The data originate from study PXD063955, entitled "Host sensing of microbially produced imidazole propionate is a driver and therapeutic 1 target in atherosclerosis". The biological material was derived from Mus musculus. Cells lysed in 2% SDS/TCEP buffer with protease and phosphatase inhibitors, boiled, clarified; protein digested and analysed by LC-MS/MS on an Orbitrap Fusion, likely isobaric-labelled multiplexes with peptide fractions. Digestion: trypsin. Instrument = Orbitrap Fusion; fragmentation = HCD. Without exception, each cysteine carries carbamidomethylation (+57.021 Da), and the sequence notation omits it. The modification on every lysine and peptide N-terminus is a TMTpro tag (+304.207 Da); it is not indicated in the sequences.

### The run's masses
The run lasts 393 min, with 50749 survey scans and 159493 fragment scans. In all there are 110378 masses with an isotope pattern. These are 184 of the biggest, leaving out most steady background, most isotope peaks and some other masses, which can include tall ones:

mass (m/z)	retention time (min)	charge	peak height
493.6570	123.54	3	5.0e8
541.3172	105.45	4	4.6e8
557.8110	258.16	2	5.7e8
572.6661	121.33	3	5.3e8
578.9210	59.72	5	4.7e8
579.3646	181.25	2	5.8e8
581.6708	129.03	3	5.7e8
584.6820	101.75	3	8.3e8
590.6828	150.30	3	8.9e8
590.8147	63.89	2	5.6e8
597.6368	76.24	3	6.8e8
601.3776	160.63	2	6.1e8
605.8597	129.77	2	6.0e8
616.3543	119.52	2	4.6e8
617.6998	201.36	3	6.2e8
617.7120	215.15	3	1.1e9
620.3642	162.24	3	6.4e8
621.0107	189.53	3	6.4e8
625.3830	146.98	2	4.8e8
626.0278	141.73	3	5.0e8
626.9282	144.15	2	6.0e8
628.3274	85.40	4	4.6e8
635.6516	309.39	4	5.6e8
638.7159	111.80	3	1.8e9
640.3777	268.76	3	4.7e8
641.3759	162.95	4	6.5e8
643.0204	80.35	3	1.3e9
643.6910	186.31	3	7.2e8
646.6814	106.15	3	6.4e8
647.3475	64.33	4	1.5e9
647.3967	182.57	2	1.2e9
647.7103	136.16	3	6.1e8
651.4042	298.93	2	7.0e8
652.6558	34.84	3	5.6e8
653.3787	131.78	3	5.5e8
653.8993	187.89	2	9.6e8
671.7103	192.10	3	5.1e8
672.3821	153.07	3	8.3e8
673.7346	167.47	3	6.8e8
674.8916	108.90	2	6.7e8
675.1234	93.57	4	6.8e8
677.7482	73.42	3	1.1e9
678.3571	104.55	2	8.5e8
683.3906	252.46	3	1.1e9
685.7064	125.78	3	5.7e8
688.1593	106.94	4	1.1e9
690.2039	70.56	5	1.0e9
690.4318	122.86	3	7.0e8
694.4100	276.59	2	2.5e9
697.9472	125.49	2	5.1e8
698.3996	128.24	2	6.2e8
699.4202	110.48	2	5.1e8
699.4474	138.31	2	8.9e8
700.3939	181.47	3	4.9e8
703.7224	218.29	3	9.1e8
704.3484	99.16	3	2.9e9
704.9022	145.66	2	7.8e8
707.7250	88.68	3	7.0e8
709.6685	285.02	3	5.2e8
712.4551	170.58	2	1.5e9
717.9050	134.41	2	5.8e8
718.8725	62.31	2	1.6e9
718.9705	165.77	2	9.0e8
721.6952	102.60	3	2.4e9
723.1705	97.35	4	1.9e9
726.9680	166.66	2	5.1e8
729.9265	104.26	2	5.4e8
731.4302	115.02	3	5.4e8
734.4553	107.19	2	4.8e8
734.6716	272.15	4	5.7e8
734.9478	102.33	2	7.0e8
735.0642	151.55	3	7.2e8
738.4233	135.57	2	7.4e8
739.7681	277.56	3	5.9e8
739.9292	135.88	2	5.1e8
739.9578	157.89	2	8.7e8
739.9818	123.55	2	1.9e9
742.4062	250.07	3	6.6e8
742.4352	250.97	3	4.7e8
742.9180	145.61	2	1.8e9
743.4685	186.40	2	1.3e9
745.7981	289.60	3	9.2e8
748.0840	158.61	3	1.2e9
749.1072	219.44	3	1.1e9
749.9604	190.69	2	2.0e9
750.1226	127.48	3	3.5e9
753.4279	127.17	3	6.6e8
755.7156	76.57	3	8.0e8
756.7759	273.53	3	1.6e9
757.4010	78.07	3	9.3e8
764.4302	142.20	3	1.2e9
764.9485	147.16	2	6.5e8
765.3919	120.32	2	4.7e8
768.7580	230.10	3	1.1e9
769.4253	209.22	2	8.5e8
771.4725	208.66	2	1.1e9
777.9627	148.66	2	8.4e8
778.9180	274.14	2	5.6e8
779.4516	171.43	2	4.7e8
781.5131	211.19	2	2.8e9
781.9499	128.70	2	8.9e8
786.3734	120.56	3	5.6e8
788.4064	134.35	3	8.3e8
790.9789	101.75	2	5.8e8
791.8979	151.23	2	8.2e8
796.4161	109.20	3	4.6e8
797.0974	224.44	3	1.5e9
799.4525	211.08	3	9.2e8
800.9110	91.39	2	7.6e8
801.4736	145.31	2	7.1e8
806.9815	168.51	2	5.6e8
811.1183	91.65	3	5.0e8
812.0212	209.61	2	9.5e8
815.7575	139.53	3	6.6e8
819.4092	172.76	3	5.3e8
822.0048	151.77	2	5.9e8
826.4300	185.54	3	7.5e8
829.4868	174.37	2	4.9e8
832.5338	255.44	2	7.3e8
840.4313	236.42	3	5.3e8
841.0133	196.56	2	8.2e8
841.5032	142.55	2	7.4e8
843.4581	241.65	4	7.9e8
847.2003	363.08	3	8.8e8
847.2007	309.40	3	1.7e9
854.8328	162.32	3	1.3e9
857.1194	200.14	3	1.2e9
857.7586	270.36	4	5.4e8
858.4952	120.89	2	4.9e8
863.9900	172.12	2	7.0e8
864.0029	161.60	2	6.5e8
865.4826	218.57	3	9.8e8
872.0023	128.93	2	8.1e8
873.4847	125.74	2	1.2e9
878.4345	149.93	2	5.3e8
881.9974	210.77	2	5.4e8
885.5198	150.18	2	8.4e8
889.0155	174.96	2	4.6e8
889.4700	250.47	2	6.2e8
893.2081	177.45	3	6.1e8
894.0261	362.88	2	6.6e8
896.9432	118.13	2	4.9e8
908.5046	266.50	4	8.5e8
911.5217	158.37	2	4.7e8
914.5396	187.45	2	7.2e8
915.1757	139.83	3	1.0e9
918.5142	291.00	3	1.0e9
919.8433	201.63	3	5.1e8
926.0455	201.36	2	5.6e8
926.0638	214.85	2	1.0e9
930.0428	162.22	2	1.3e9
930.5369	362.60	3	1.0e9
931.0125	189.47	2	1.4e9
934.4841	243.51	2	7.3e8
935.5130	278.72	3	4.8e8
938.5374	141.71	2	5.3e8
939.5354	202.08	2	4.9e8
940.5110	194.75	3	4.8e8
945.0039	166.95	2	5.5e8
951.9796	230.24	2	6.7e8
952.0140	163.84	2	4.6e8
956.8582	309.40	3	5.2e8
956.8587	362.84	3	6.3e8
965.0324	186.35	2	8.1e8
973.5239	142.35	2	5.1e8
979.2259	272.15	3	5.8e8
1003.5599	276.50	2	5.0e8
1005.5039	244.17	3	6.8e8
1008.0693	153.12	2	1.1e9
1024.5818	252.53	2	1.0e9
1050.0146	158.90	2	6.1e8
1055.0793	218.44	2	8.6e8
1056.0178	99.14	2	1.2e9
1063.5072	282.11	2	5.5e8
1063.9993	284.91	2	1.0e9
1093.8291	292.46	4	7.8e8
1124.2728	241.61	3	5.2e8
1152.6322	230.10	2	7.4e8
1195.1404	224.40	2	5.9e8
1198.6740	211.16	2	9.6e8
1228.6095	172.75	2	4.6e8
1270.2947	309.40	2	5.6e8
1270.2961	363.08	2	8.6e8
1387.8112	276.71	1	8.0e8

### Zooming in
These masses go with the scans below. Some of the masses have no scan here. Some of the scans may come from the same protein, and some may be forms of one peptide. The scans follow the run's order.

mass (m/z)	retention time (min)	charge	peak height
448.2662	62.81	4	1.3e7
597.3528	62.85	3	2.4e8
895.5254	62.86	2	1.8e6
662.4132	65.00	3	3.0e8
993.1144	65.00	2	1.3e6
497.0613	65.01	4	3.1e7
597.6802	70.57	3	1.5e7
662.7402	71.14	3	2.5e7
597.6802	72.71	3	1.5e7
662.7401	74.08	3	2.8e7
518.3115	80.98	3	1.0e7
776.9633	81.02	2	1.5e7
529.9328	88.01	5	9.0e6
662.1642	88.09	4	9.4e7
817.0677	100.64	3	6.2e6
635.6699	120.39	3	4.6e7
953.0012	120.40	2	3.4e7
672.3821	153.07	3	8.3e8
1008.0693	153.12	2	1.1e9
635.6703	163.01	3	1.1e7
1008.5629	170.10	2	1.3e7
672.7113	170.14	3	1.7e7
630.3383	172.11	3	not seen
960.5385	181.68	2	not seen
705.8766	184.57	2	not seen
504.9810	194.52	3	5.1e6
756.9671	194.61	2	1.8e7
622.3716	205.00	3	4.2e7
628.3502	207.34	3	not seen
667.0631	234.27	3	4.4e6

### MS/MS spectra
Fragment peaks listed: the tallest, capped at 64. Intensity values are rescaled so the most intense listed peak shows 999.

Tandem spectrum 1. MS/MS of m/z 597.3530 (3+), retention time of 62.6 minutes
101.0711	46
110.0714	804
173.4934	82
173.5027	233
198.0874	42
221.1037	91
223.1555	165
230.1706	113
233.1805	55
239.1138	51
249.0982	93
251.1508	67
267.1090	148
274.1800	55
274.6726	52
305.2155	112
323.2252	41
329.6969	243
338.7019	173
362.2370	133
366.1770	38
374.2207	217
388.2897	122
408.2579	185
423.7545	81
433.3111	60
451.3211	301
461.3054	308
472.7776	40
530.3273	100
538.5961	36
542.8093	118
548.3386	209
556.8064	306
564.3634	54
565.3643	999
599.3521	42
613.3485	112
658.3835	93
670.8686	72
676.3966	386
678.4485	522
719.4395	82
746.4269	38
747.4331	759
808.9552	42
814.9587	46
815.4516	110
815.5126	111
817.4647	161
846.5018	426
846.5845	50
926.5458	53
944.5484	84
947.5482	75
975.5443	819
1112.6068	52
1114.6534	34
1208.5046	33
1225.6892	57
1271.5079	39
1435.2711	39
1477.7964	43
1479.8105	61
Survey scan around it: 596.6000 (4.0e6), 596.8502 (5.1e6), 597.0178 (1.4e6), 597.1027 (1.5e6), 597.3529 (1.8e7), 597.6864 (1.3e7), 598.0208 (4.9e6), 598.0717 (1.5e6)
Top candidate: GVSQAVEHINK (99%)
From: Alpha-enolase (Eno1, P17182)
Assignments:
* 451.3211 = y1
* 565.3643 = y2
* 678.4485 = y3
* 815.5126 = y4
* 408.2579 = y4^2
* 944.5484 = y5
* 472.7776 = y5^2
* 1114.6534 = y7
* 362.2370 = b1
* 461.3054 = b2
* 548.3386 = b3
* 676.3966 = b4
* 747.4331 = b5
* 846.5018 = b6
* 975.5443 = b7
* 1112.6068 = b8
* 556.8064 = b8^2
* 1225.6892 = b9
* 613.3485 = b9^2
* 274.6726 = y2-NH3^2
* 926.5458 = y5-H2O
* 530.3273 = b3-H2O
* 658.3835 = b4-H2O
* 433.3111 = a2
* 719.4395 = a5
* 947.5482 = a7
* 223.1555 = int(HI-CO)
* 239.1138 = int(EH-CO)
* 249.0982 = int(EH-H2O)
* 251.1508 = int(HI)
* 267.1090 = int(EH)
* 366.1770 = int(VEH)
* 101.0711 = Imm-Q
* 110.0714 = Imm-H
* 305.2155 = cleaved tag

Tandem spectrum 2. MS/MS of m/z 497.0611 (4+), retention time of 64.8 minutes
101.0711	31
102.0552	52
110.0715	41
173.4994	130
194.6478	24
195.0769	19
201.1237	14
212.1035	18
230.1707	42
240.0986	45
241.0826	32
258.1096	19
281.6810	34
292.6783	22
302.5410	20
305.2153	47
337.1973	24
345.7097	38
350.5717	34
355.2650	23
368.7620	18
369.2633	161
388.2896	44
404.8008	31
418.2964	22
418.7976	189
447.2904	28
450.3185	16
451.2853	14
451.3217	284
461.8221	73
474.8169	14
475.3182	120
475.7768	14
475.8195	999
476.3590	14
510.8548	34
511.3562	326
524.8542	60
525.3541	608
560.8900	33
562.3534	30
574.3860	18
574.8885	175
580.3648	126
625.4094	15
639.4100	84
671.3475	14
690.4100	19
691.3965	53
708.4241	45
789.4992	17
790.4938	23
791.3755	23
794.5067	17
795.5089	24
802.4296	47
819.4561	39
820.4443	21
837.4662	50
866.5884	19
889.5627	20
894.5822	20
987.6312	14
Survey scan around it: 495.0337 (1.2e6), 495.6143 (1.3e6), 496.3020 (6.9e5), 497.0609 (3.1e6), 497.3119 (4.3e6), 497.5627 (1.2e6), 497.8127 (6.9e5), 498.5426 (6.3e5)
Top candidate: KVNVVEQEK (99%)
From: Alpha-enolase (Eno1, P17182)
Assignments:
* 451.3217 = y1
* 580.3648 = y2
* 708.4241 = y3
* 837.4662 = y4
* 369.2633 = b1^2
* 418.7976 = b2^2
* 475.8195 = b3^2
* 525.3541 = b4^2
* 574.8885 = b5^2
* 639.4100 = b6^2
* 562.3534 = y2-H2O
* 281.6810 = y2-H2O^2
* 690.4100 = y3-H2O
* 691.3965 = y3-NH3
* 345.7097 = y3-H2O^2
* 819.4561 = y4-H2O
* 820.4443 = y4-NH3
* 240.0986 = int(EQ-H2O)
* 258.1096 = int(EQ)
* 101.0711 = Imm-Q
* 102.0552 = Imm-E
* 305.2153 = cleaved tag

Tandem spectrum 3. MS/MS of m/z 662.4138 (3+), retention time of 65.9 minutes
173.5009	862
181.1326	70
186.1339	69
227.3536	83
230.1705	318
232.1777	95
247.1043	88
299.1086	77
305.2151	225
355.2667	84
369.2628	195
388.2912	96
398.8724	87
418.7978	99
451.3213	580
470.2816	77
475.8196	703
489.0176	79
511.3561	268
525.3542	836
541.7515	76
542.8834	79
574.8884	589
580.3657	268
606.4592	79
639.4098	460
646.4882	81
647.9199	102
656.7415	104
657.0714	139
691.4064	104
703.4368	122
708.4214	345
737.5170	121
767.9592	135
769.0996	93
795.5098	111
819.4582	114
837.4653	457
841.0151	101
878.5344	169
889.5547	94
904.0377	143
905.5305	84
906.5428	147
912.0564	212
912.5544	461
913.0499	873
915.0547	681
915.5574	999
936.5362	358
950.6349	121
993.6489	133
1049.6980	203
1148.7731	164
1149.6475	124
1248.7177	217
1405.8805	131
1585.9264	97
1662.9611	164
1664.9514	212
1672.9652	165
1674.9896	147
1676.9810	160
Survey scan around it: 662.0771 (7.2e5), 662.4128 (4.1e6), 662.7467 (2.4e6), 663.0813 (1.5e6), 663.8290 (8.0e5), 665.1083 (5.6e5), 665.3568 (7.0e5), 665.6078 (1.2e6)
Same neutral mass as scan 2, at another charge. The peaks in common include that scan's b3^2, b4^2, b5^2, b6^2, y1, y2, y3 and y4.
Top candidate: KVNVVEQEK (99%)
From: Alpha-enolase (Eno1, P17182)
Assignments:
* 451.3213 = y1
* 580.3657 = y2
* 708.4214 = y3
* 837.4653 = y4
* 936.5362 = y5
* 1149.6475 = y7
* 1248.7177 = y8
* 737.5170 = b1
* 369.2628 = b1^2
* 418.7978 = b2^2
* 950.6349 = b3
* 475.8196 = b3^2
* 1049.6980 = b4
* 525.3542 = b4^2
* 1148.7731 = b5
* 574.8884 = b5^2
* 639.4098 = b6^2
* 1405.8805 = b7
* 703.4368 = b7^2
* 767.9592 = b8^2
* 819.4582 = y4-H2O
* 656.7415 = prec-NH3^3
* 305.2151 = cleaved tag
* 657.0714 = prec-NH3^3 isotope

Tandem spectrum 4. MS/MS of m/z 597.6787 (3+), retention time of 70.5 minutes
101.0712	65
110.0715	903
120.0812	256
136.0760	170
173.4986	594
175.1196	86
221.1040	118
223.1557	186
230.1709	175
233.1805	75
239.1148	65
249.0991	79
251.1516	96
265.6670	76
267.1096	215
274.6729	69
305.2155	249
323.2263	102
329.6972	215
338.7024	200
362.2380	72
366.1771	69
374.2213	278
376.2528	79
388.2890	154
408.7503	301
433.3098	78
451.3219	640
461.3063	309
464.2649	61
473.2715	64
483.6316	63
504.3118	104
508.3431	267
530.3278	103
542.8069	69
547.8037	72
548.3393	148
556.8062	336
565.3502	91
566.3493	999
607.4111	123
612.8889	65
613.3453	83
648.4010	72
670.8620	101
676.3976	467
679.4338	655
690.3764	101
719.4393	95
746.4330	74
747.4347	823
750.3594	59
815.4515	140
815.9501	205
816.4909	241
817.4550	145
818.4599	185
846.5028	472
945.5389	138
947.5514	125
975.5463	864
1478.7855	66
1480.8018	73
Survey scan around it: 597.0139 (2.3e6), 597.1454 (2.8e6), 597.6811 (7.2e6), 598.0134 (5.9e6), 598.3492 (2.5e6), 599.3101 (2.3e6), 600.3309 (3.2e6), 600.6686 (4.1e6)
Compared with scan 1, this peptide measures about 0.98 Da heavier. Recurring here: that scan's b3, b4, b5, b6, b7, b8^2, b9^2 and y1. Shifted by that mass, divided by the ion's charge: scan 1's y2 to 566.3493, y3 to 679.4338, y4 to 816.4909, y4^2 to 408.7503, y5 to 945.5389.
Top candidate: GVSQAVEHIN[Deamidated]K (99%)
From: Alpha-enolase (Eno1, P17182)
Assignments:
* 451.3219 = y1
* 566.3493 = y2
* 679.4338 = y3
* 816.4909 = y4
* 408.7503 = y4^2
* 945.5389 = y5
* 473.2715 = y5^2
* 362.2380 = b1
* 461.3063 = b2
* 548.3393 = b3
* 676.3976 = b4
* 747.4347 = b5
* 846.5028 = b6
* 975.5463 = b7
* 556.8062 = b8^2
* 613.3453 = b9^2
* 670.8620 = b10^2
* 464.2649 = y5-H2O^2
* 530.3278 = b3-H2O
* 547.8037 = b8-H2O^2
* 433.3098 = a2
* 648.4010 = a4
* 719.4393 = a5
* 947.5514 = a7
* 223.1557 = int(HI-CO)
* 239.1148 = int(EH-CO)
* 249.0991 = int(EH-H2O)
* 251.1516 = int(HI)
* 267.1096 = int(EH)
* 366.1771 = int(VEH)
* 101.0712 = Imm-Q
* 110.0715 = Imm-H
* 305.2155 = cleaved tag

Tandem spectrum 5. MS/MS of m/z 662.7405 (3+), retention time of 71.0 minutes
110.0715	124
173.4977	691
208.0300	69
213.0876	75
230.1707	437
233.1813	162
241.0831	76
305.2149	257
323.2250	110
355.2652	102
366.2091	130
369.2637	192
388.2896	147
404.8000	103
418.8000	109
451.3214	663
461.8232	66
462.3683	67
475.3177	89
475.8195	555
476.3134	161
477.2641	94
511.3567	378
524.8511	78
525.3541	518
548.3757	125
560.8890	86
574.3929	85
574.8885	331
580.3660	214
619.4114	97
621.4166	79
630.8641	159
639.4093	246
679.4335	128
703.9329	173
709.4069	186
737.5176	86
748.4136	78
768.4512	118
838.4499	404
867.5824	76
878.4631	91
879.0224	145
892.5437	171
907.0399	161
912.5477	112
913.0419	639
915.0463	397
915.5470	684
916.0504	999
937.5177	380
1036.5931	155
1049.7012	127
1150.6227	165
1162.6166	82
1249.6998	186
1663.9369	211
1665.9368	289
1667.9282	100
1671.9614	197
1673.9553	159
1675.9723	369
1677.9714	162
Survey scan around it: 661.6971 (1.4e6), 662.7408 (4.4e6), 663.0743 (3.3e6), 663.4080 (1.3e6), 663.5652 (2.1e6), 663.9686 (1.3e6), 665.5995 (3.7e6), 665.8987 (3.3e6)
Relative to scan 3, the neutral mass is about 0.98 Da heavier. The peaks in common include scan 3's b2^2, b3^2, b4, b4^2, b5^2, b6^2, y1 and y2. Moved by the same mass, divided by the ion's charge: scan 3's b7^2 to 703.9329, b8^2 to 768.4512, y3 to 709.4069, y4 to 838.4499, y5 to 937.5177.
Top candidate: KVNVVEQ[Deamidated]EK (99%)
From: Alpha-enolase (Eno1, P17182)
Assignments:
* 451.3214 = y1
* 580.3660 = y2
* 709.4069 = y3
* 838.4499 = y4
* 937.5177 = y5
* 1036.5931 = y6
* 1150.6227 = y7
* 1249.6998 = y8
* 737.5176 = b1
* 369.2637 = b1^2
* 418.8000 = b2^2
* 475.8195 = b3^2
* 1049.7012 = b4
* 525.3541 = b4^2
* 574.8885 = b5^2
* 639.4093 = b6^2
* 703.9329 = b7^2
* 768.4512 = b8^2
* 305.2149 = cleaved tag

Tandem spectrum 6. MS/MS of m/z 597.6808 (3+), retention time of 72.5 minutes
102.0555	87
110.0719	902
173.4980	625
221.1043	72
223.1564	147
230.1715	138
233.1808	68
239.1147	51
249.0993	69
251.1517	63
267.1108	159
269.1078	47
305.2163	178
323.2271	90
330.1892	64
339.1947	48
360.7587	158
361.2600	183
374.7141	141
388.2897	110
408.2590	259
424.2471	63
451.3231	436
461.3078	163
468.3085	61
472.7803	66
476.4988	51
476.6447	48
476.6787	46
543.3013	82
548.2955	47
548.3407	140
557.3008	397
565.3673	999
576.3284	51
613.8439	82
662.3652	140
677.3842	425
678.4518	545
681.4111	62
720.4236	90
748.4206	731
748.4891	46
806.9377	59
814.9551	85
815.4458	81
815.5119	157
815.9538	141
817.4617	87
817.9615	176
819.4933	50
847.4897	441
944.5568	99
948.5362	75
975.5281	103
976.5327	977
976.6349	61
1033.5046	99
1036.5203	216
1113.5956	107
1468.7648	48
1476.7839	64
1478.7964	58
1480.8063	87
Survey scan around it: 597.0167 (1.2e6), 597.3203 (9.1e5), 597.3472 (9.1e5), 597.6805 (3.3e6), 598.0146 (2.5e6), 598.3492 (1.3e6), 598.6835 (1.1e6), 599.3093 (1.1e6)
Same precursor as scan 4, but 2 min later. A modification may sit on another residue here, which would move the fragments between the two sites. Recurring here: that scan's b2, b3 and y1.
Top candidate: GVSQ[Deamidated]AVEHINK (99%)
From: Alpha-enolase (Eno1, P17182)
Assignments:
* 451.3231 = y1
* 565.3673 = y2
* 678.4518 = y3
* 815.5119 = y4
* 408.2590 = y4^2
* 944.5568 = y5
* 472.7803 = y5^2
* 461.3078 = b2
* 548.3407 = b3
* 677.3842 = b4
* 748.4206 = b5
* 847.4897 = b6
* 976.5327 = b7
* 1113.5956 = b8
* 557.3008 = b8^2
* 613.8439 = b9^2
* 548.2955 = b8-H2O^2
* 720.4236 = a5
* 819.4933 = a6
* 948.5362 = a7
* 223.1564 = int(HI-CO)
* 239.1147 = int(EH-CO)
* 249.0993 = int(EH-H2O)
* 251.1517 = int(HI)
* 267.1108 = int(EH)
* 102.0555 = Imm-E
* 110.0719 = Imm-H
* 305.2163 = cleaved tag

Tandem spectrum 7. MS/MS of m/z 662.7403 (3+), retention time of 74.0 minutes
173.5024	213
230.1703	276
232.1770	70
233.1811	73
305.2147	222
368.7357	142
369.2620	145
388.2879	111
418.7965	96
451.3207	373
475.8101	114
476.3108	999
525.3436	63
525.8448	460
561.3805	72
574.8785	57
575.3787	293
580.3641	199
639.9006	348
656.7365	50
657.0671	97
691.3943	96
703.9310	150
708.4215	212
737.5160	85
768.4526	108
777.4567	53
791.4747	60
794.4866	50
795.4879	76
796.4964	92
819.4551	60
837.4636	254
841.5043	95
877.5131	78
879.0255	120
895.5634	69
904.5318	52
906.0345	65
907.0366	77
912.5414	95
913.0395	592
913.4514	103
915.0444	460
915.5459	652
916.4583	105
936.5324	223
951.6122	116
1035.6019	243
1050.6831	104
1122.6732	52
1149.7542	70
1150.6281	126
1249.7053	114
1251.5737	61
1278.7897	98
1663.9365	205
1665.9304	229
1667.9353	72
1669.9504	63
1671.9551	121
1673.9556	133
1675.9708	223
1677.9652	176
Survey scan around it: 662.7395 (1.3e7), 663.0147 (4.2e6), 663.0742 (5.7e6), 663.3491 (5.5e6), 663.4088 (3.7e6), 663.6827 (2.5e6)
Same precursor as scan 5, but 3 min later. A modification may sit on another residue here, which would move the fragments between the two sites. The peaks in common include that scan's b1^2, b2^2, b7^2, b8^2, y1, y2, y7 and y8.
Top candidate: KVN[Deamidated]VVEQEK (99%)
From: Alpha-enolase (Eno1, P17182)
Assignments:
* 451.3207 = y1
* 580.3641 = y2
* 708.4215 = y3
* 837.4636 = y4
* 936.5324 = y5
* 1035.6019 = y6
* 1150.6281 = y7
* 1249.7053 = y8
* 737.5160 = b1
* 369.2620 = b1^2
* 418.7965 = b2^2
* 951.6122 = b3
* 476.3108 = b3^2
* 1050.6831 = b4
* 525.8448 = b4^2
* 1149.7542 = b5
* 575.3787 = b5^2
* 1278.7897 = b6
* 639.9006 = b6^2
* 703.9310 = b7^2
* 768.4526 = b8^2
* 691.3943 = y3-NH3
* 819.4551 = y4-H2O
* 656.7365 = prec-H2O^3
* 657.0671 = prec-NH3^3
* 305.2147 = cleaved tag

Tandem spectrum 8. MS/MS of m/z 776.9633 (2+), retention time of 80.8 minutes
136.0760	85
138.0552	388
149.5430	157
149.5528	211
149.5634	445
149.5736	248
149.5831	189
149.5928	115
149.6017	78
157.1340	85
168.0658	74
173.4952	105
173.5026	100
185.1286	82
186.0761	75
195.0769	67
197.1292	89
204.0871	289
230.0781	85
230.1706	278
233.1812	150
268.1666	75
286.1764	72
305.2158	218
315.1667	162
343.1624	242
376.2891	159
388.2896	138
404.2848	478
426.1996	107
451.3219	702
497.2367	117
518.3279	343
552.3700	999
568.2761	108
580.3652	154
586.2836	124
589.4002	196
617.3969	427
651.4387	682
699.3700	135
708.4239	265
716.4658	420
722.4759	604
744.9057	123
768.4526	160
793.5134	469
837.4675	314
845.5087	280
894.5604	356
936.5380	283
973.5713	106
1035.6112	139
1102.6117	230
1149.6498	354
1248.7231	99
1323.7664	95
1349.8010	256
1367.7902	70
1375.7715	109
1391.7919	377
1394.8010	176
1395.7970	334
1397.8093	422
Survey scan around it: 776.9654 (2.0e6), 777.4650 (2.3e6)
Against scan 2, the neutral mass is about 432.30 Da lighter. The peaks in common include that scan's y1, y2, y3 and y4.
Top candidate: VNVVEQEK (99%)
From: Alpha-enolase (Eno1, P17182)
Assignments:
* 451.3219 = y1
* 580.3652 = y2
* 708.4239 = y3
* 837.4675 = y4
* 936.5380 = y5
* 1035.6112 = y6
* 1149.6498 = y7
* 404.2848 = b1
* 518.3279 = b2
* 617.3969 = b3
* 716.4658 = b4
* 845.5087 = b5
* 973.5713 = b6
* 1102.6117 = b7
* 376.2891 = a1
* 589.4002 = a3
* 768.4526 = prec-NH3^2
* 305.2158 = cleaved tag

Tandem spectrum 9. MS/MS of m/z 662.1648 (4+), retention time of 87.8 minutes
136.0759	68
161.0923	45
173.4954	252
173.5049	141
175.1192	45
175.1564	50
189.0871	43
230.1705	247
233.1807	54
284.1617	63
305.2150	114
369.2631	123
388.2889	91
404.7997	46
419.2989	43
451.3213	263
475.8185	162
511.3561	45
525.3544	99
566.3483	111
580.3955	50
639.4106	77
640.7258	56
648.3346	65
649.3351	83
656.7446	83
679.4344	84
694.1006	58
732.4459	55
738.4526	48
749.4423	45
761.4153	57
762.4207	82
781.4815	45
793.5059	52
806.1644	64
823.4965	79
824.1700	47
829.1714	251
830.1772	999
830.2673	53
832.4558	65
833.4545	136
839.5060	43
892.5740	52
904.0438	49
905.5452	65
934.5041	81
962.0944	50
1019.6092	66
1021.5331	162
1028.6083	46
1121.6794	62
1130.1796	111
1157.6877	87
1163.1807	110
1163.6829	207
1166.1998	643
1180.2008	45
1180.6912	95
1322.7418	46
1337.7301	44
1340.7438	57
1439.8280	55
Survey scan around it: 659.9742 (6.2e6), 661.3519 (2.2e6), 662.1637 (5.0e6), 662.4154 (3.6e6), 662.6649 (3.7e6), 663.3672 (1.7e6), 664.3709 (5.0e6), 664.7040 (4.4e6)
Relative to scan 3, the neutral mass is about 660.41 Da heavier. Shared peaks include scan 3's b1^2, b3^2, b4^2, b6^2 and y1.
Top candidate: KVNVVEQEKIDK (99%)
From: Alpha-enolase (Eno1, P17182)
Assignments:
* 451.3213 = y1
* 566.3483 = y2
* 679.4344 = y3
* 749.4423 = y7^2
* 905.5452 = y10^2
* 369.2631 = b1^2
* 475.8185 = b3^2
* 525.3544 = b4^2
* 639.4106 = b6^2
* 694.1006 = b10^3
* 732.4459 = b11^3
* 839.5060 = y9-H2O^2
* 305.2150 = cleaved tag

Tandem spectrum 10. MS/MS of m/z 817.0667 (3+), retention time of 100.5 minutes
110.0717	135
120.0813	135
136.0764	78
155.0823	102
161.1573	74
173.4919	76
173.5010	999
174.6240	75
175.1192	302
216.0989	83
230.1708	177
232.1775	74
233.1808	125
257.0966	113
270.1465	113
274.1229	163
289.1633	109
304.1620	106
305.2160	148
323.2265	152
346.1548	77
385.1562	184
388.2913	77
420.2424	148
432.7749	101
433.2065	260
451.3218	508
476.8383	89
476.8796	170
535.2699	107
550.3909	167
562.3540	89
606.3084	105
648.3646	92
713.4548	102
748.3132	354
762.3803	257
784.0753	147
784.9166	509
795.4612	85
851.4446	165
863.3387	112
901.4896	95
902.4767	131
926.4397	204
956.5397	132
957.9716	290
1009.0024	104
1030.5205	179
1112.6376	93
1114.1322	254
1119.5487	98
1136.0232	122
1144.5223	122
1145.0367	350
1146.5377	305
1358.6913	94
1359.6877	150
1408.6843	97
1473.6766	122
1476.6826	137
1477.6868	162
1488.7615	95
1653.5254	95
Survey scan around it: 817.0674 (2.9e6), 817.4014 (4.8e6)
Top candidate: DDLYDEKVDAEDEER (99%)
From: Pre-rRNA-processing protein TSR1 homolog (Tsr1, Q5SWD9)
Assignments:
* 175.1192 = y1
* 304.1620 = y2
* 433.2065 = y3
* 748.3132 = y6
* 863.3387 = y7
* 762.3803 = y10^2
* 957.9716 = y13^2
* 420.2424 = b1
* 535.2699 = b2
* 926.4397 = b5
* 851.4446 = b9^2
* 1009.0024 = b12^2
* 136.0764 = Imm-Y
* 305.2160 = cleaved tag

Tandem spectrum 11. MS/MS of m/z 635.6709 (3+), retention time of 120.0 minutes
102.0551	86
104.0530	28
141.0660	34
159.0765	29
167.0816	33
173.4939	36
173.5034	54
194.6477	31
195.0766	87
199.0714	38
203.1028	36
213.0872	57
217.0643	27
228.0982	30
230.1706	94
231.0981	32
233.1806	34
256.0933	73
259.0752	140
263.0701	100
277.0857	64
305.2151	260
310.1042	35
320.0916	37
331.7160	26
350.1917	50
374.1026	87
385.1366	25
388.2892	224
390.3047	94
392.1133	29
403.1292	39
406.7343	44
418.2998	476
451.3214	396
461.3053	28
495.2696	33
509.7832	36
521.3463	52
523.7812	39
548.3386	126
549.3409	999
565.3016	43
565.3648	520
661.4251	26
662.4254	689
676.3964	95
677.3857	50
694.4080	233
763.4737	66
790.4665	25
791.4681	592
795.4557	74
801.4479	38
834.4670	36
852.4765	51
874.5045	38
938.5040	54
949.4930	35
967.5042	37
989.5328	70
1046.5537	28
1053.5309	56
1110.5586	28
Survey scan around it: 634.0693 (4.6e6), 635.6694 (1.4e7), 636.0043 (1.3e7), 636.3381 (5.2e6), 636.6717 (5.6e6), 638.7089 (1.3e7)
Top candidate: LMIEM[Oxidation]DGTENK (99%)
From: Alpha-enolase (Eno1, P17182)
Assignments:
* 451.3214 = y1
* 565.3648 = y2
* 694.4080 = y3
* 795.4557 = y4
* 852.4765 = y5
* 967.5042 = y6
* 418.2998 = b1
* 549.3409 = b2
* 662.4254 = b3
* 791.4681 = b4
* 938.5040 = b5
* 1053.5309 = b6
* 1110.5586 = b7
* 548.3386 = y2-NH3
* 676.3964 = y3-H2O
* 677.3857 = y3-NH3
* 834.4670 = y5-H2O
* 949.4930 = y6-H2O
* 874.5045 = b5-CH4SO
* 989.5328 = b6-CH4SO
* 1046.5537 = b7-CH4SO
* 390.3047 = a1
* 521.3463 = a2
* 763.4737 = a4
* 141.0660 = int(GT-H2O)
* 159.0765 = int(GT)
* 203.1028 = int(TE-CO)
* 213.0872 = int(TE-H2O)
* 231.0981 = int(TE)
* 259.0752 = int(EM[Oxidation]-H2O)
* 263.0701 = int(M[Oxidation]D)
* 277.0857 = int(EM[Oxidation])
* 320.0916 = int(M[Oxidation]DG)
* 374.1026 = int(EM[Oxidation]D-H2O)
* 392.1133 = int(EM[Oxidation]D)
* 102.0551 = Imm-E
* 104.0530 = Imm-M
* 305.2151 = cleaved tag

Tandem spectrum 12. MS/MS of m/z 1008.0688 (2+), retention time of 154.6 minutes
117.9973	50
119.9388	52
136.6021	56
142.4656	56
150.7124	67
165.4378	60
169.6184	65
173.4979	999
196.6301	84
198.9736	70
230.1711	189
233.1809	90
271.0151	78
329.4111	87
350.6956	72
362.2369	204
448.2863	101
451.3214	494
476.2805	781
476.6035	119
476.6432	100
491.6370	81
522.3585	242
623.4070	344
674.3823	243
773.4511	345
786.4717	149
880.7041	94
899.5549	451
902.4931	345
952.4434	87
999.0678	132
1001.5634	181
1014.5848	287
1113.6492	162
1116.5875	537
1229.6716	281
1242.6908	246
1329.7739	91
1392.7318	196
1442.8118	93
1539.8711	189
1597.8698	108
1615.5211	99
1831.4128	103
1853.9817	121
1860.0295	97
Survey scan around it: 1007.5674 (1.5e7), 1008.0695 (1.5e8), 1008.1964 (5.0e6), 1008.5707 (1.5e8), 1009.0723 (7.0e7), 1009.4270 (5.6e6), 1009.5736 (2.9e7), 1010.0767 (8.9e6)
Top candidate: GNPTVEVDLYTAK (99%)
From: Alpha-enolase (Eno1, P17182) (or a close relative)
Assignments:
* 451.3214 = y1
* 522.3585 = y2
* 623.4070 = y3
* 786.4717 = y4
* 899.5549 = y5
* 1014.5848 = y6
* 1113.6492 = y7
* 1242.6908 = y8
* 1442.8118 = y10
* 1539.8711 = y11
* 362.2369 = b1
* 476.2805 = b2
* 674.3823 = b4
* 773.4511 = b5
* 902.4931 = b6
* 1001.5634 = b7
* 1116.5875 = b8
* 1229.6716 = b9
* 1392.7318 = b10
* 448.2863 = a2
* 999.0678 = prec-H2O^2

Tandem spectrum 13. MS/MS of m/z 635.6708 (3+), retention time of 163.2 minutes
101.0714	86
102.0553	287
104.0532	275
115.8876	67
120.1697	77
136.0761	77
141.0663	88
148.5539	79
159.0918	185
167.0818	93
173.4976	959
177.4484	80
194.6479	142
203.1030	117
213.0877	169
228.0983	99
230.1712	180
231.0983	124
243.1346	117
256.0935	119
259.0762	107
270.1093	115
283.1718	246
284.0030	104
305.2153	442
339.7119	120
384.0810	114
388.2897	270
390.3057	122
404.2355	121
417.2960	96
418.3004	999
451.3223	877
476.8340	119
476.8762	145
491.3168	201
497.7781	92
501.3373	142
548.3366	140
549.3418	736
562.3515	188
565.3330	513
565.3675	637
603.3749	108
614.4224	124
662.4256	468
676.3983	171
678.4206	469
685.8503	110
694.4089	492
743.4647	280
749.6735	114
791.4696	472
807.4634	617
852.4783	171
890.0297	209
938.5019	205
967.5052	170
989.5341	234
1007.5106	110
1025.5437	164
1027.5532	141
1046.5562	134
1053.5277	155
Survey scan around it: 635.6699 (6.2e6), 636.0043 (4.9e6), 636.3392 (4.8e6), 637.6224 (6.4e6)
The same precursor as scan 11, but 43 min later. A modification may sit on another residue here, which would move the fragments between the two sites. Recurring here: that scan's b1, b5, b6, y1, y2, y3, y5 and y6.
Top candidate: LM[Oxidation]IEMDGTENK (98%)
From: Alpha-enolase (Eno1, P17182)
Assignments:
* 451.3223 = y1
* 565.3675 = y2
* 694.4089 = y3
* 852.4783 = y5
* 967.5052 = y6
* 418.3004 = b1
* 565.3330 = b2
* 678.4206 = b3
* 807.4634 = b4
* 938.5019 = b5
* 1053.5277 = b6
* 548.3366 = y2-NH3
* 676.3983 = y3-H2O
* 501.3373 = b2-CH4SO
* 614.4224 = b3-CH4SO
* 743.4647 = b4-CH4SO
* 989.5341 = b6-CH4SO
* 1046.5562 = b7-CH4SO
* 390.3057 = a1
* 1025.5437 = a6
* 102.0553 = Imm-E
* 104.0532 = Imm-M
* 305.2153 = cleaved tag

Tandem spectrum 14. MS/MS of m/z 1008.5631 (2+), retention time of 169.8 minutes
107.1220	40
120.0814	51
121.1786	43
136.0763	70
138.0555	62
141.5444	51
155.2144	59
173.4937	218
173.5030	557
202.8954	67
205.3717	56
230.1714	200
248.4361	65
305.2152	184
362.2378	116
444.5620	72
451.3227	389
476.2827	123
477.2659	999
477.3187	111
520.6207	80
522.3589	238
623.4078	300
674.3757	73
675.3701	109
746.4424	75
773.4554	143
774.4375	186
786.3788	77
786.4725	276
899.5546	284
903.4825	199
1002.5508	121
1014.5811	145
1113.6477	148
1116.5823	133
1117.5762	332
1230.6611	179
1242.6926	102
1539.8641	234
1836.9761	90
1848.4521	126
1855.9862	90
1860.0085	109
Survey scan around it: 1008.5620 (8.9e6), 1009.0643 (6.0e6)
Relative to scan 12, the neutral mass is about 0.99 Da heavier. The peaks in common include that scan's y2, y3, y4, y5, y6, y7, y8 and y11. Moved by the same mass: scan 12's b2 to 477.2659, b4 to 675.3701, b5 to 774.4375, b6 to 903.4825, b7 to 1002.5508.
Top candidate: GN[Deamidated]PTVEVDLYTAK (99%)
From: Alpha-enolase (Eno1, P17182) (or a close relative)
Assignments:
* 451.3227 = y1
* 522.3589 = y2
* 623.4078 = y3
* 786.4725 = y4
* 899.5546 = y5
* 1014.5811 = y6
* 1113.6477 = y7
* 1242.6926 = y8
* 1539.8641 = y11
* 362.2378 = b1
* 477.2659 = b2
* 675.3701 = b4
* 774.4375 = b5
* 903.4825 = b6
* 1002.5508 = b7
* 1117.5762 = b8
* 1230.6611 = b9
* 746.4424 = a5
* 136.0763 = Imm-Y
* 305.2152 = cleaved tag

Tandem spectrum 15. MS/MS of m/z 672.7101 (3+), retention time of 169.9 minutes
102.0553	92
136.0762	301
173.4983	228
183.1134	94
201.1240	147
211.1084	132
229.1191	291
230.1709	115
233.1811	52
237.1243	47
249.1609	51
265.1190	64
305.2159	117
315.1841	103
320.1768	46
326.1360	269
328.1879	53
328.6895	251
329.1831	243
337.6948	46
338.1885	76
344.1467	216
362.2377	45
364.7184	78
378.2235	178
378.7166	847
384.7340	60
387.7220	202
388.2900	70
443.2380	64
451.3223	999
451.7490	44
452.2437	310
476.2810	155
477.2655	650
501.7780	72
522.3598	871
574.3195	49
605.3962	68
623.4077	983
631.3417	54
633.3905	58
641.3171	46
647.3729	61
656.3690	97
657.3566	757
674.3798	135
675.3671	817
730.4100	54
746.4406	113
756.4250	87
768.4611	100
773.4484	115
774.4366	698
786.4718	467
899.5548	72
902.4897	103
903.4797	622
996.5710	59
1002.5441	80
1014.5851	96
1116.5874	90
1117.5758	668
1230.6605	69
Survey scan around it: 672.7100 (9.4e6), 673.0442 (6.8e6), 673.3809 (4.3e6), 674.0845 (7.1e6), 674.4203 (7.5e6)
Same neutral mass as scan 14, in a different charge state and at about the same time. The peaks in common include scan 14's b8, b9, y1, y2, y3, y4, y5 and y6.
Top candidate: GN[Deamidated]PTVEVDLYTAK (98%)
From: Alpha-enolase (Eno1, P17182) (or a close relative)
Assignments:
* 451.3223 = y1
* 522.3598 = y2
* 623.4077 = y3
* 786.4718 = y4
* 899.5548 = y5
* 1014.5851 = y6
* 362.2377 = b1
* 477.2655 = b2
* 574.3195 = b3
* 675.3671 = b4
* 774.4366 = b5
* 903.4797 = b6
* 1002.5441 = b7
* 1117.5758 = b8
* 1230.6605 = b9
* 605.3962 = y3-H2O
* 768.4611 = y4-H2O
* 384.7340 = y4-H2O^2
* 996.5710 = y6-H2O
* 657.3566 = b4-H2O
* 756.4250 = b5-H2O
* 647.3729 = a4
* 746.4406 = a5
* 183.1134 = int(TV-H2O)
* 201.1240 = int(TV)
* 211.1084 = int(VE-H2O)
* 229.1191 = int(VE)
* 237.1243 = int(YT-CO)
* 265.1190 = int(YT)
* 326.1360 = int(EVD-H2O)
* 328.1879 = int(VEV)
* 344.1467 = int(EVD)
* 641.3171 = int(PTVEVD)
* 102.0553 = Imm-E
* 136.0762 = Imm-Y
* 305.2159 = cleaved tag

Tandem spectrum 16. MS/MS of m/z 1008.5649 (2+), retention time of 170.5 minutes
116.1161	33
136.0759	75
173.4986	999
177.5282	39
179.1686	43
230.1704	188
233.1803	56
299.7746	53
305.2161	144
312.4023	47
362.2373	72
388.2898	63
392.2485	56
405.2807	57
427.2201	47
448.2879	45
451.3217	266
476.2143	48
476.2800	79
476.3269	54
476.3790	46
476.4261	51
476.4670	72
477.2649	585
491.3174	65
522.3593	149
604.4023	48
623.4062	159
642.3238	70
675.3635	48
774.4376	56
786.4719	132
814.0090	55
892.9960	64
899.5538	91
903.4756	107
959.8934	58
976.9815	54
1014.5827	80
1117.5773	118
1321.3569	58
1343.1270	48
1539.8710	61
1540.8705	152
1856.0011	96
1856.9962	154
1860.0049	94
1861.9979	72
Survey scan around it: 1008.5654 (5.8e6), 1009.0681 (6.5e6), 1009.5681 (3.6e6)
Same precursor as scan 14. The peaks in common include that scan's b8, y1, y2, y3, y4, y5, y6 and y11.
Top candidate: GN[Deamidated]PTVEVDLYTAK (99%)
From: Alpha-enolase (Eno1, P17182) (or a close relative)
Assignments:
* 451.3217 = y1
* 522.3593 = y2
* 623.4062 = y3
* 786.4719 = y4
* 899.5538 = y5
* 1014.5827 = y6
* 1539.8710 = y11
* 362.2373 = b1
* 477.2649 = b2
* 675.3635 = b4
* 774.4376 = b5
* 903.4756 = b6
* 1117.5773 = b8
* 427.2201 = int(PTVE)
* 136.0759 = Imm-Y
* 305.2161 = cleaved tag

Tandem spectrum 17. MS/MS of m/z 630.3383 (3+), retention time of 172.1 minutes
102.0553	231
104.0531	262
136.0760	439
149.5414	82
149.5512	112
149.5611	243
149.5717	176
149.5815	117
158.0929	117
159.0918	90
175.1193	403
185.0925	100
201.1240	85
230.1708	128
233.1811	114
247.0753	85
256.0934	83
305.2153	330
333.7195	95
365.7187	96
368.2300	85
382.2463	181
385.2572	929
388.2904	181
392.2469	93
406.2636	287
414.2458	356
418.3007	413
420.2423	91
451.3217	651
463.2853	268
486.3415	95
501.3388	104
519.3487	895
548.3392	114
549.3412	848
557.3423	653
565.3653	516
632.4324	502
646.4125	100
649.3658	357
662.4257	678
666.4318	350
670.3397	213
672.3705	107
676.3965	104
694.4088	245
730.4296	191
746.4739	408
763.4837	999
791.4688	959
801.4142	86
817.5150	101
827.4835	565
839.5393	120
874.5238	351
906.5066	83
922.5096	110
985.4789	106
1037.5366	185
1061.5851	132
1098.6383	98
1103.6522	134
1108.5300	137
Relative to scan 13, this peptide measures about 16.00 Da lighter. Recurring here: scan 13's b1, y1, y2 and y3. Moved by the same mass: scan 13's b2 to 549.3412, b3 to 662.4257, b4 to 791.4688, b5 to 922.5096, b6 to 1037.5366.
Top candidate: LMIEMDGTENK (99%)
From: Alpha-enolase (Eno1, P17182)
Assignments:
* 451.3217 = y1
* 565.3653 = y2
* 694.4088 = y3
* 418.3007 = b1
* 549.3412 = b2
* 662.4257 = b3
* 791.4688 = b4
* 922.5096 = b5
* 1037.5366 = b6
* 548.3392 = y2-NH3
* 676.3965 = y3-H2O
* 102.0553 = Imm-E
* 104.0531 = Imm-M
* 305.2153 = cleaved tag

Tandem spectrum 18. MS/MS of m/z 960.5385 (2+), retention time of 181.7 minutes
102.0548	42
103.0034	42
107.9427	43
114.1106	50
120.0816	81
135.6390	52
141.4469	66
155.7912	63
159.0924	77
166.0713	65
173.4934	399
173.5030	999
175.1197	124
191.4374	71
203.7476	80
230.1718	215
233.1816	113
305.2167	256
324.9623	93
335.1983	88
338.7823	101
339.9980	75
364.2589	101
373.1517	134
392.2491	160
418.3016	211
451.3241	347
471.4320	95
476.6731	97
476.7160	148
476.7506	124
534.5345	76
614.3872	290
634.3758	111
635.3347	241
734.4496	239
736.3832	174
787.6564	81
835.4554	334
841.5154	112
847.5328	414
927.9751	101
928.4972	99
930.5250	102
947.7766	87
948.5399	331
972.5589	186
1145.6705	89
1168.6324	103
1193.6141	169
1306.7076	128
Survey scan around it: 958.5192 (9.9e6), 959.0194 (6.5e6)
Top candidate: SQDTVLMNLYK (99%)
From: Pre-rRNA-processing protein TSR1 homolog (Tsr1, Q5SWD9)
Assignments:
* 451.3241 = y1
* 614.3872 = y2
* 841.5154 = y4
* 972.5589 = y5
* 392.2491 = b1
* 635.3347 = b3
* 736.3832 = b4
* 835.4554 = b5
* 948.5399 = b6
* 1193.6141 = b8
* 1306.7076 = b9
* 634.3758 = y8-H2O^2
* 930.5250 = b6-H2O
* 364.2589 = a1
* 305.2167 = cleaved tag

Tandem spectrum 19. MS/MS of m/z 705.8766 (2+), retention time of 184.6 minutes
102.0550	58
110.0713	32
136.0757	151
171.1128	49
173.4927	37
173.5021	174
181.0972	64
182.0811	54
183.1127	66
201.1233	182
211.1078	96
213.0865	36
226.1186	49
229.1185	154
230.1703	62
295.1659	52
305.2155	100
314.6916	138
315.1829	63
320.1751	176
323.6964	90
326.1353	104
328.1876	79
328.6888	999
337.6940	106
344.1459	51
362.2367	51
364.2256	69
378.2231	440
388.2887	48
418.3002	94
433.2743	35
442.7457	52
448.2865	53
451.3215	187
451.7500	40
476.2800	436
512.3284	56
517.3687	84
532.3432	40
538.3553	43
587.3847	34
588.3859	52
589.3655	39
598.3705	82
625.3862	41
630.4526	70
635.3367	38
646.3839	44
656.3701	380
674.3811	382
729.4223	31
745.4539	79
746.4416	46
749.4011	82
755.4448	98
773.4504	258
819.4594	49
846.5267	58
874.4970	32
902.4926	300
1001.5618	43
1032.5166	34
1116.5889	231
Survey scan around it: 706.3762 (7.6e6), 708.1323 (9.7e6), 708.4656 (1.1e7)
Compared with scan 12, the neutral mass is about 604.38 Da lighter. The peaks in common include that scan's b1, b2, b4, b5, b6, b7 and b8. Shifted by that mass: scan 12's y4 to 182.0811 (y1 here), y5 to 295.1659 (y2 here).
Top candidate: GNPTVEVDLY (99%)
From: Alpha-enolase (Eno1, P17182) (or a close relative)
Assignments:
* 182.0811 = y1
* 295.1659 = y2
* 362.2367 = b1
* 476.2800 = b2
* 674.3811 = b4
* 773.4504 = b5
* 902.4926 = b6
* 1001.5618 = b7
* 1116.5889 = b8
* 656.3701 = b4-H2O
* 755.4448 = b5-H2O
* 448.2865 = a2
* 646.3839 = a4
* 745.4539 = a5
* 874.4970 = a6
* 326.1353 = int(EVD-H2O)
* 328.1876 = int(VEV)
* 344.1459 = int(EVD)
* 102.0550 = Imm-E
* 136.0757 = Imm-Y
* 305.2155 = cleaved tag

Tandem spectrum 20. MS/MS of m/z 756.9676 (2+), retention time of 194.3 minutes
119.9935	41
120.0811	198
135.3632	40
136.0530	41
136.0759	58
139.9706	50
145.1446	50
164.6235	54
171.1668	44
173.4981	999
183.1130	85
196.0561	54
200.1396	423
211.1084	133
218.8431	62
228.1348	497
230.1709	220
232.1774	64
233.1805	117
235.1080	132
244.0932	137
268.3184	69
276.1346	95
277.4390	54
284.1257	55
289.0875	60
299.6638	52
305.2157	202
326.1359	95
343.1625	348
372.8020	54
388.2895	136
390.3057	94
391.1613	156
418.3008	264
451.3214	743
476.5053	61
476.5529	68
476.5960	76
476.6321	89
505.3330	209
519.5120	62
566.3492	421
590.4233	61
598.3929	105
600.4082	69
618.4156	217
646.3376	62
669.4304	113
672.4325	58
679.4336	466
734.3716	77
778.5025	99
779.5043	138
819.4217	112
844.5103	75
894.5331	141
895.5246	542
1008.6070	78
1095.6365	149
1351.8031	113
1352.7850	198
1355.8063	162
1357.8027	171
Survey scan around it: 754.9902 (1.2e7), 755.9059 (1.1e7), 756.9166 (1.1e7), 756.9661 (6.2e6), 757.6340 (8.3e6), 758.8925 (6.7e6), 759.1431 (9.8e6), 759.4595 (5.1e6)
Top candidate: ISLPEAFK (99%)
From: Pre-rRNA-processing protein TSR1 homolog (Tsr1, Q5SWD9)
Assignments:
* 451.3214 = y1
* 598.3929 = y2
* 669.4304 = y3
* 895.5246 = y5
* 1008.6070 = y6
* 1095.6365 = y7
* 418.3008 = b1
* 505.3330 = b2
* 618.4156 = b3
* 844.5103 = b5
* 600.4082 = b3-H2O
* 390.3057 = a1
* 590.4233 = a3
* 120.0811 = Imm-F
* 305.2157 = cleaved tag

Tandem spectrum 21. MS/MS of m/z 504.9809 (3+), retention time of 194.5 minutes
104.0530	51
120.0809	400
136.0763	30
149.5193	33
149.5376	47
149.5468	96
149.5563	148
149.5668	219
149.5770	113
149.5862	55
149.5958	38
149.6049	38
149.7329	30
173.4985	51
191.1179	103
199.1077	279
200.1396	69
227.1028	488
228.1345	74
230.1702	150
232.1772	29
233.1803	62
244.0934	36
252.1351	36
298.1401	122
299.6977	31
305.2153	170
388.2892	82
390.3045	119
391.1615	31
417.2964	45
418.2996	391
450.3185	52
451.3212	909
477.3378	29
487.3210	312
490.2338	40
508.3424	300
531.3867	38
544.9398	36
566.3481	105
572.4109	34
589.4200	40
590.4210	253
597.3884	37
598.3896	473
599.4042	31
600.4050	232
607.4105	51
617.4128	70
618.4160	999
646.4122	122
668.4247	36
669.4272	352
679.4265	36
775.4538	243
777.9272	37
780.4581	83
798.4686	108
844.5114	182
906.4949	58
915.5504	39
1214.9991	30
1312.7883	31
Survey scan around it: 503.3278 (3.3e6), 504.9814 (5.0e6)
The same neutral mass as scan 20, in a different charge state and at about the same time. Shared peaks include scan 20's b1, b3, b5, y1, y2 and y3.
Top candidate: ISLPEAFK (99%)
From: Pre-rRNA-processing protein TSR1 homolog (Tsr1, Q5SWD9)
Assignments:
* 451.3212 = y1
* 598.3896 = y2
* 299.6977 = y2^2
* 669.4272 = y3
* 798.4686 = y4
* 418.2996 = b1
* 618.4160 = b3
* 844.5114 = b5
* 915.5504 = b6
* 780.4581 = y4-H2O
* 487.3210 = b2-H2O
* 600.4050 = b3-H2O
* 390.3045 = a1
* 477.3378 = a2
* 590.4210 = a3
* 199.1077 = int(PE-CO)
* 227.1028 = int(PE)
* 298.1401 = int(PEA)
* 120.0809 = Imm-F
* 305.2153 = cleaved tag

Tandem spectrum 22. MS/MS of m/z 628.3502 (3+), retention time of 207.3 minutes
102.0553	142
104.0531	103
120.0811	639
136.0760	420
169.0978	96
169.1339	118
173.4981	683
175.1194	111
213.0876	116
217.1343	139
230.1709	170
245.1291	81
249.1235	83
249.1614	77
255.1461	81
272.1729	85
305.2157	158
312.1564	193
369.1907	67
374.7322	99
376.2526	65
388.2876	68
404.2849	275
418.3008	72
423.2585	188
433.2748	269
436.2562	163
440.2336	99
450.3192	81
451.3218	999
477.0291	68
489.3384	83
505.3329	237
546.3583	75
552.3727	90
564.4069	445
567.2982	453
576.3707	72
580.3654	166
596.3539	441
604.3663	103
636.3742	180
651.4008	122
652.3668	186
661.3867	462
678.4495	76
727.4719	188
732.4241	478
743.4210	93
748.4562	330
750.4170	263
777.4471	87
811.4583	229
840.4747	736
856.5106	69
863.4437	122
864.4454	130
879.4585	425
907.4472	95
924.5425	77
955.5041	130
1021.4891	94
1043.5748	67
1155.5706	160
Top candidate: QIDAPVDPFPLNPR (99%)
From: Pre-rRNA-processing protein TSR1 homolog (Tsr1, Q5SWD9)
Assignments:
* 175.1194 = y1
* 272.1729 = y2
* 596.3539 = y5
* 743.4210 = y6
* 840.4747 = y7
* 955.5041 = y8
* 433.2748 = b1
* 546.3583 = b2
* 661.3867 = b3
* 732.4241 = b4
* 1043.5748 = b7
* 255.1461 = y2-NH3
* 369.1907 = y3-NH3
* 312.1564 = int(PVD)
* 120.0811 = Imm-F
* 305.2157 = cleaved tag

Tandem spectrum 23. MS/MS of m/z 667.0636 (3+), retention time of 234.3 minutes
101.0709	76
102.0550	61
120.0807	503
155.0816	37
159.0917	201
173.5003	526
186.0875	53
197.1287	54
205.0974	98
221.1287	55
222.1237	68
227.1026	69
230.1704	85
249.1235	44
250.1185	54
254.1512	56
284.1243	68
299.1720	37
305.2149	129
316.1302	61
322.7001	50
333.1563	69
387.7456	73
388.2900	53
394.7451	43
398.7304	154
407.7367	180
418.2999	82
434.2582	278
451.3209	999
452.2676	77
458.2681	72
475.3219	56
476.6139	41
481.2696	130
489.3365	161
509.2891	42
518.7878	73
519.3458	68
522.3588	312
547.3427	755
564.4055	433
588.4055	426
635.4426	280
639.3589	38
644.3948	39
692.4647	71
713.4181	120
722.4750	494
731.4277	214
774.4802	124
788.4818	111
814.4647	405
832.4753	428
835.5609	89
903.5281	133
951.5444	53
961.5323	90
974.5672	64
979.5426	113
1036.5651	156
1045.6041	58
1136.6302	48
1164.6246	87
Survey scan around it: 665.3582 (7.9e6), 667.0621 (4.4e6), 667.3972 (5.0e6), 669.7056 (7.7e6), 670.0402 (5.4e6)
Top candidate: ELPSTFGQLSALK (99%)
From: Leucine-rich repeat-containing protein 57 (Lrrc57, Q9D1G5)
Assignments:
* 451.3209 = y1
* 564.4055 = y2
* 635.4426 = y3
* 722.4750 = y4
* 835.5609 = y5
* 434.2582 = b1
* 547.3427 = b2
* 644.3948 = b3
* 731.4277 = b4
* 832.4753 = b5
* 979.5426 = b6
* 1036.5651 = b7
* 1164.6246 = b8
* 713.4181 = b4-H2O
* 814.4647 = b5-H2O
* 961.5323 = b6-H2O
* 519.3458 = a2
* 951.5444 = a6
* 1136.6302 = a8
* 186.0875 = int(GQ)
* 205.0974 = int(FG)
* 221.1287 = int(TF-CO)
* 249.1235 = int(TF)
* 299.1720 = int(GQL)
* 333.1563 = int(FGQ)
* 101.0709 = Imm-Q
* 102.0550 = Imm-E
* 120.0807 = Imm-F
* 305.2149 = cleaved tag

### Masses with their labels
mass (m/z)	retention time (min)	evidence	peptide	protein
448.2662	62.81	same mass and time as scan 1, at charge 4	GVSQAVEHINK	Eno1
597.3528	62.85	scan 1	GVSQAVEHINK	Eno1
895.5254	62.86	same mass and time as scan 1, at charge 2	GVSQAVEHINK	Eno1
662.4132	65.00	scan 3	KVNVVEQEK	Eno1
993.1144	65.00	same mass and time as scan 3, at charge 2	KVNVVEQEK	Eno1
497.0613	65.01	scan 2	KVNVVEQEK	Eno1
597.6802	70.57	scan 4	GVSQAVEHIN[Deamidated]K	Eno1
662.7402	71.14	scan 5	KVNVVEQ[Deamidated]EK	Eno1
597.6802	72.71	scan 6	GVSQ[Deamidated]AVEHINK	Eno1
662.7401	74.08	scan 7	KVN[Deamidated]VVEQEK	Eno1
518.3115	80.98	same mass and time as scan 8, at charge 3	VNVVEQEK	Eno1
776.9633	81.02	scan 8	VNVVEQEK	Eno1
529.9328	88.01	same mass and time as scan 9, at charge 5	KVNVVEQEKIDK	Eno1
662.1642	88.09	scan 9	KVNVVEQEKIDK	Eno1
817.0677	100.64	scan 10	DDLYDEKVDAEDEER	Tsr1
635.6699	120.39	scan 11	LMIEM[Oxidation]DGTENK	Eno1
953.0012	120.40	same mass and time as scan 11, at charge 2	LMIEM[Oxidation]DGTENK	Eno1
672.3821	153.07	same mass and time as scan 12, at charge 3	GNPTVEVDLYTAK	Eno1 (or a close relative)
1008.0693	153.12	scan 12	GNPTVEVDLYTAK	Eno1 (or a close relative)
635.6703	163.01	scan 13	LM[Oxidation]IEMDGTENK	Eno1
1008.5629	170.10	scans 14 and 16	GN[Deamidated]PTVEVDLYTAK	Eno1 (or a close relative)
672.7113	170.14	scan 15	GN[Deamidated]PTVEVDLYTAK	Eno1 (or a close relative)
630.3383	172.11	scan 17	LMIEMDGTENK	Eno1
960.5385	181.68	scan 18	SQDTVLMNLYK	Tsr1
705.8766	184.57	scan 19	GNPTVEVDLY	Eno1 (or a close relative)
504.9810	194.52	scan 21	ISLPEAFK	Tsr1
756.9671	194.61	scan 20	ISLPEAFK	Tsr1
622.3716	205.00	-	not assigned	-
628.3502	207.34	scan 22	QIDAPVDPFPLNPR	Tsr1
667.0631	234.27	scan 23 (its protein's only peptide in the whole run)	ELPSTFGQLSALK	Lrrc57 (rests on one peptide)

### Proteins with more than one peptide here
- Scans 1, 2, 3, 4, 5, 6, 7, 8, 9, 11, 12, 13, 14, 15, 16, 17 and 19: 7 peptides of Alpha-enolase (Eno1, P17182). These scans cover residues 16-28, 61-71 and 81-103 of its 434 residues. 2 of the peptides could also come from a close relative.
- Scans 10, 18, 20, 21 and 22: 4 peptides of Pre-rRNA-processing protein TSR1 homolog (Tsr1, Q5SWD9). These scans cover residues 94-101, 301-314, 455-469 and 760-770 of its 803 residues.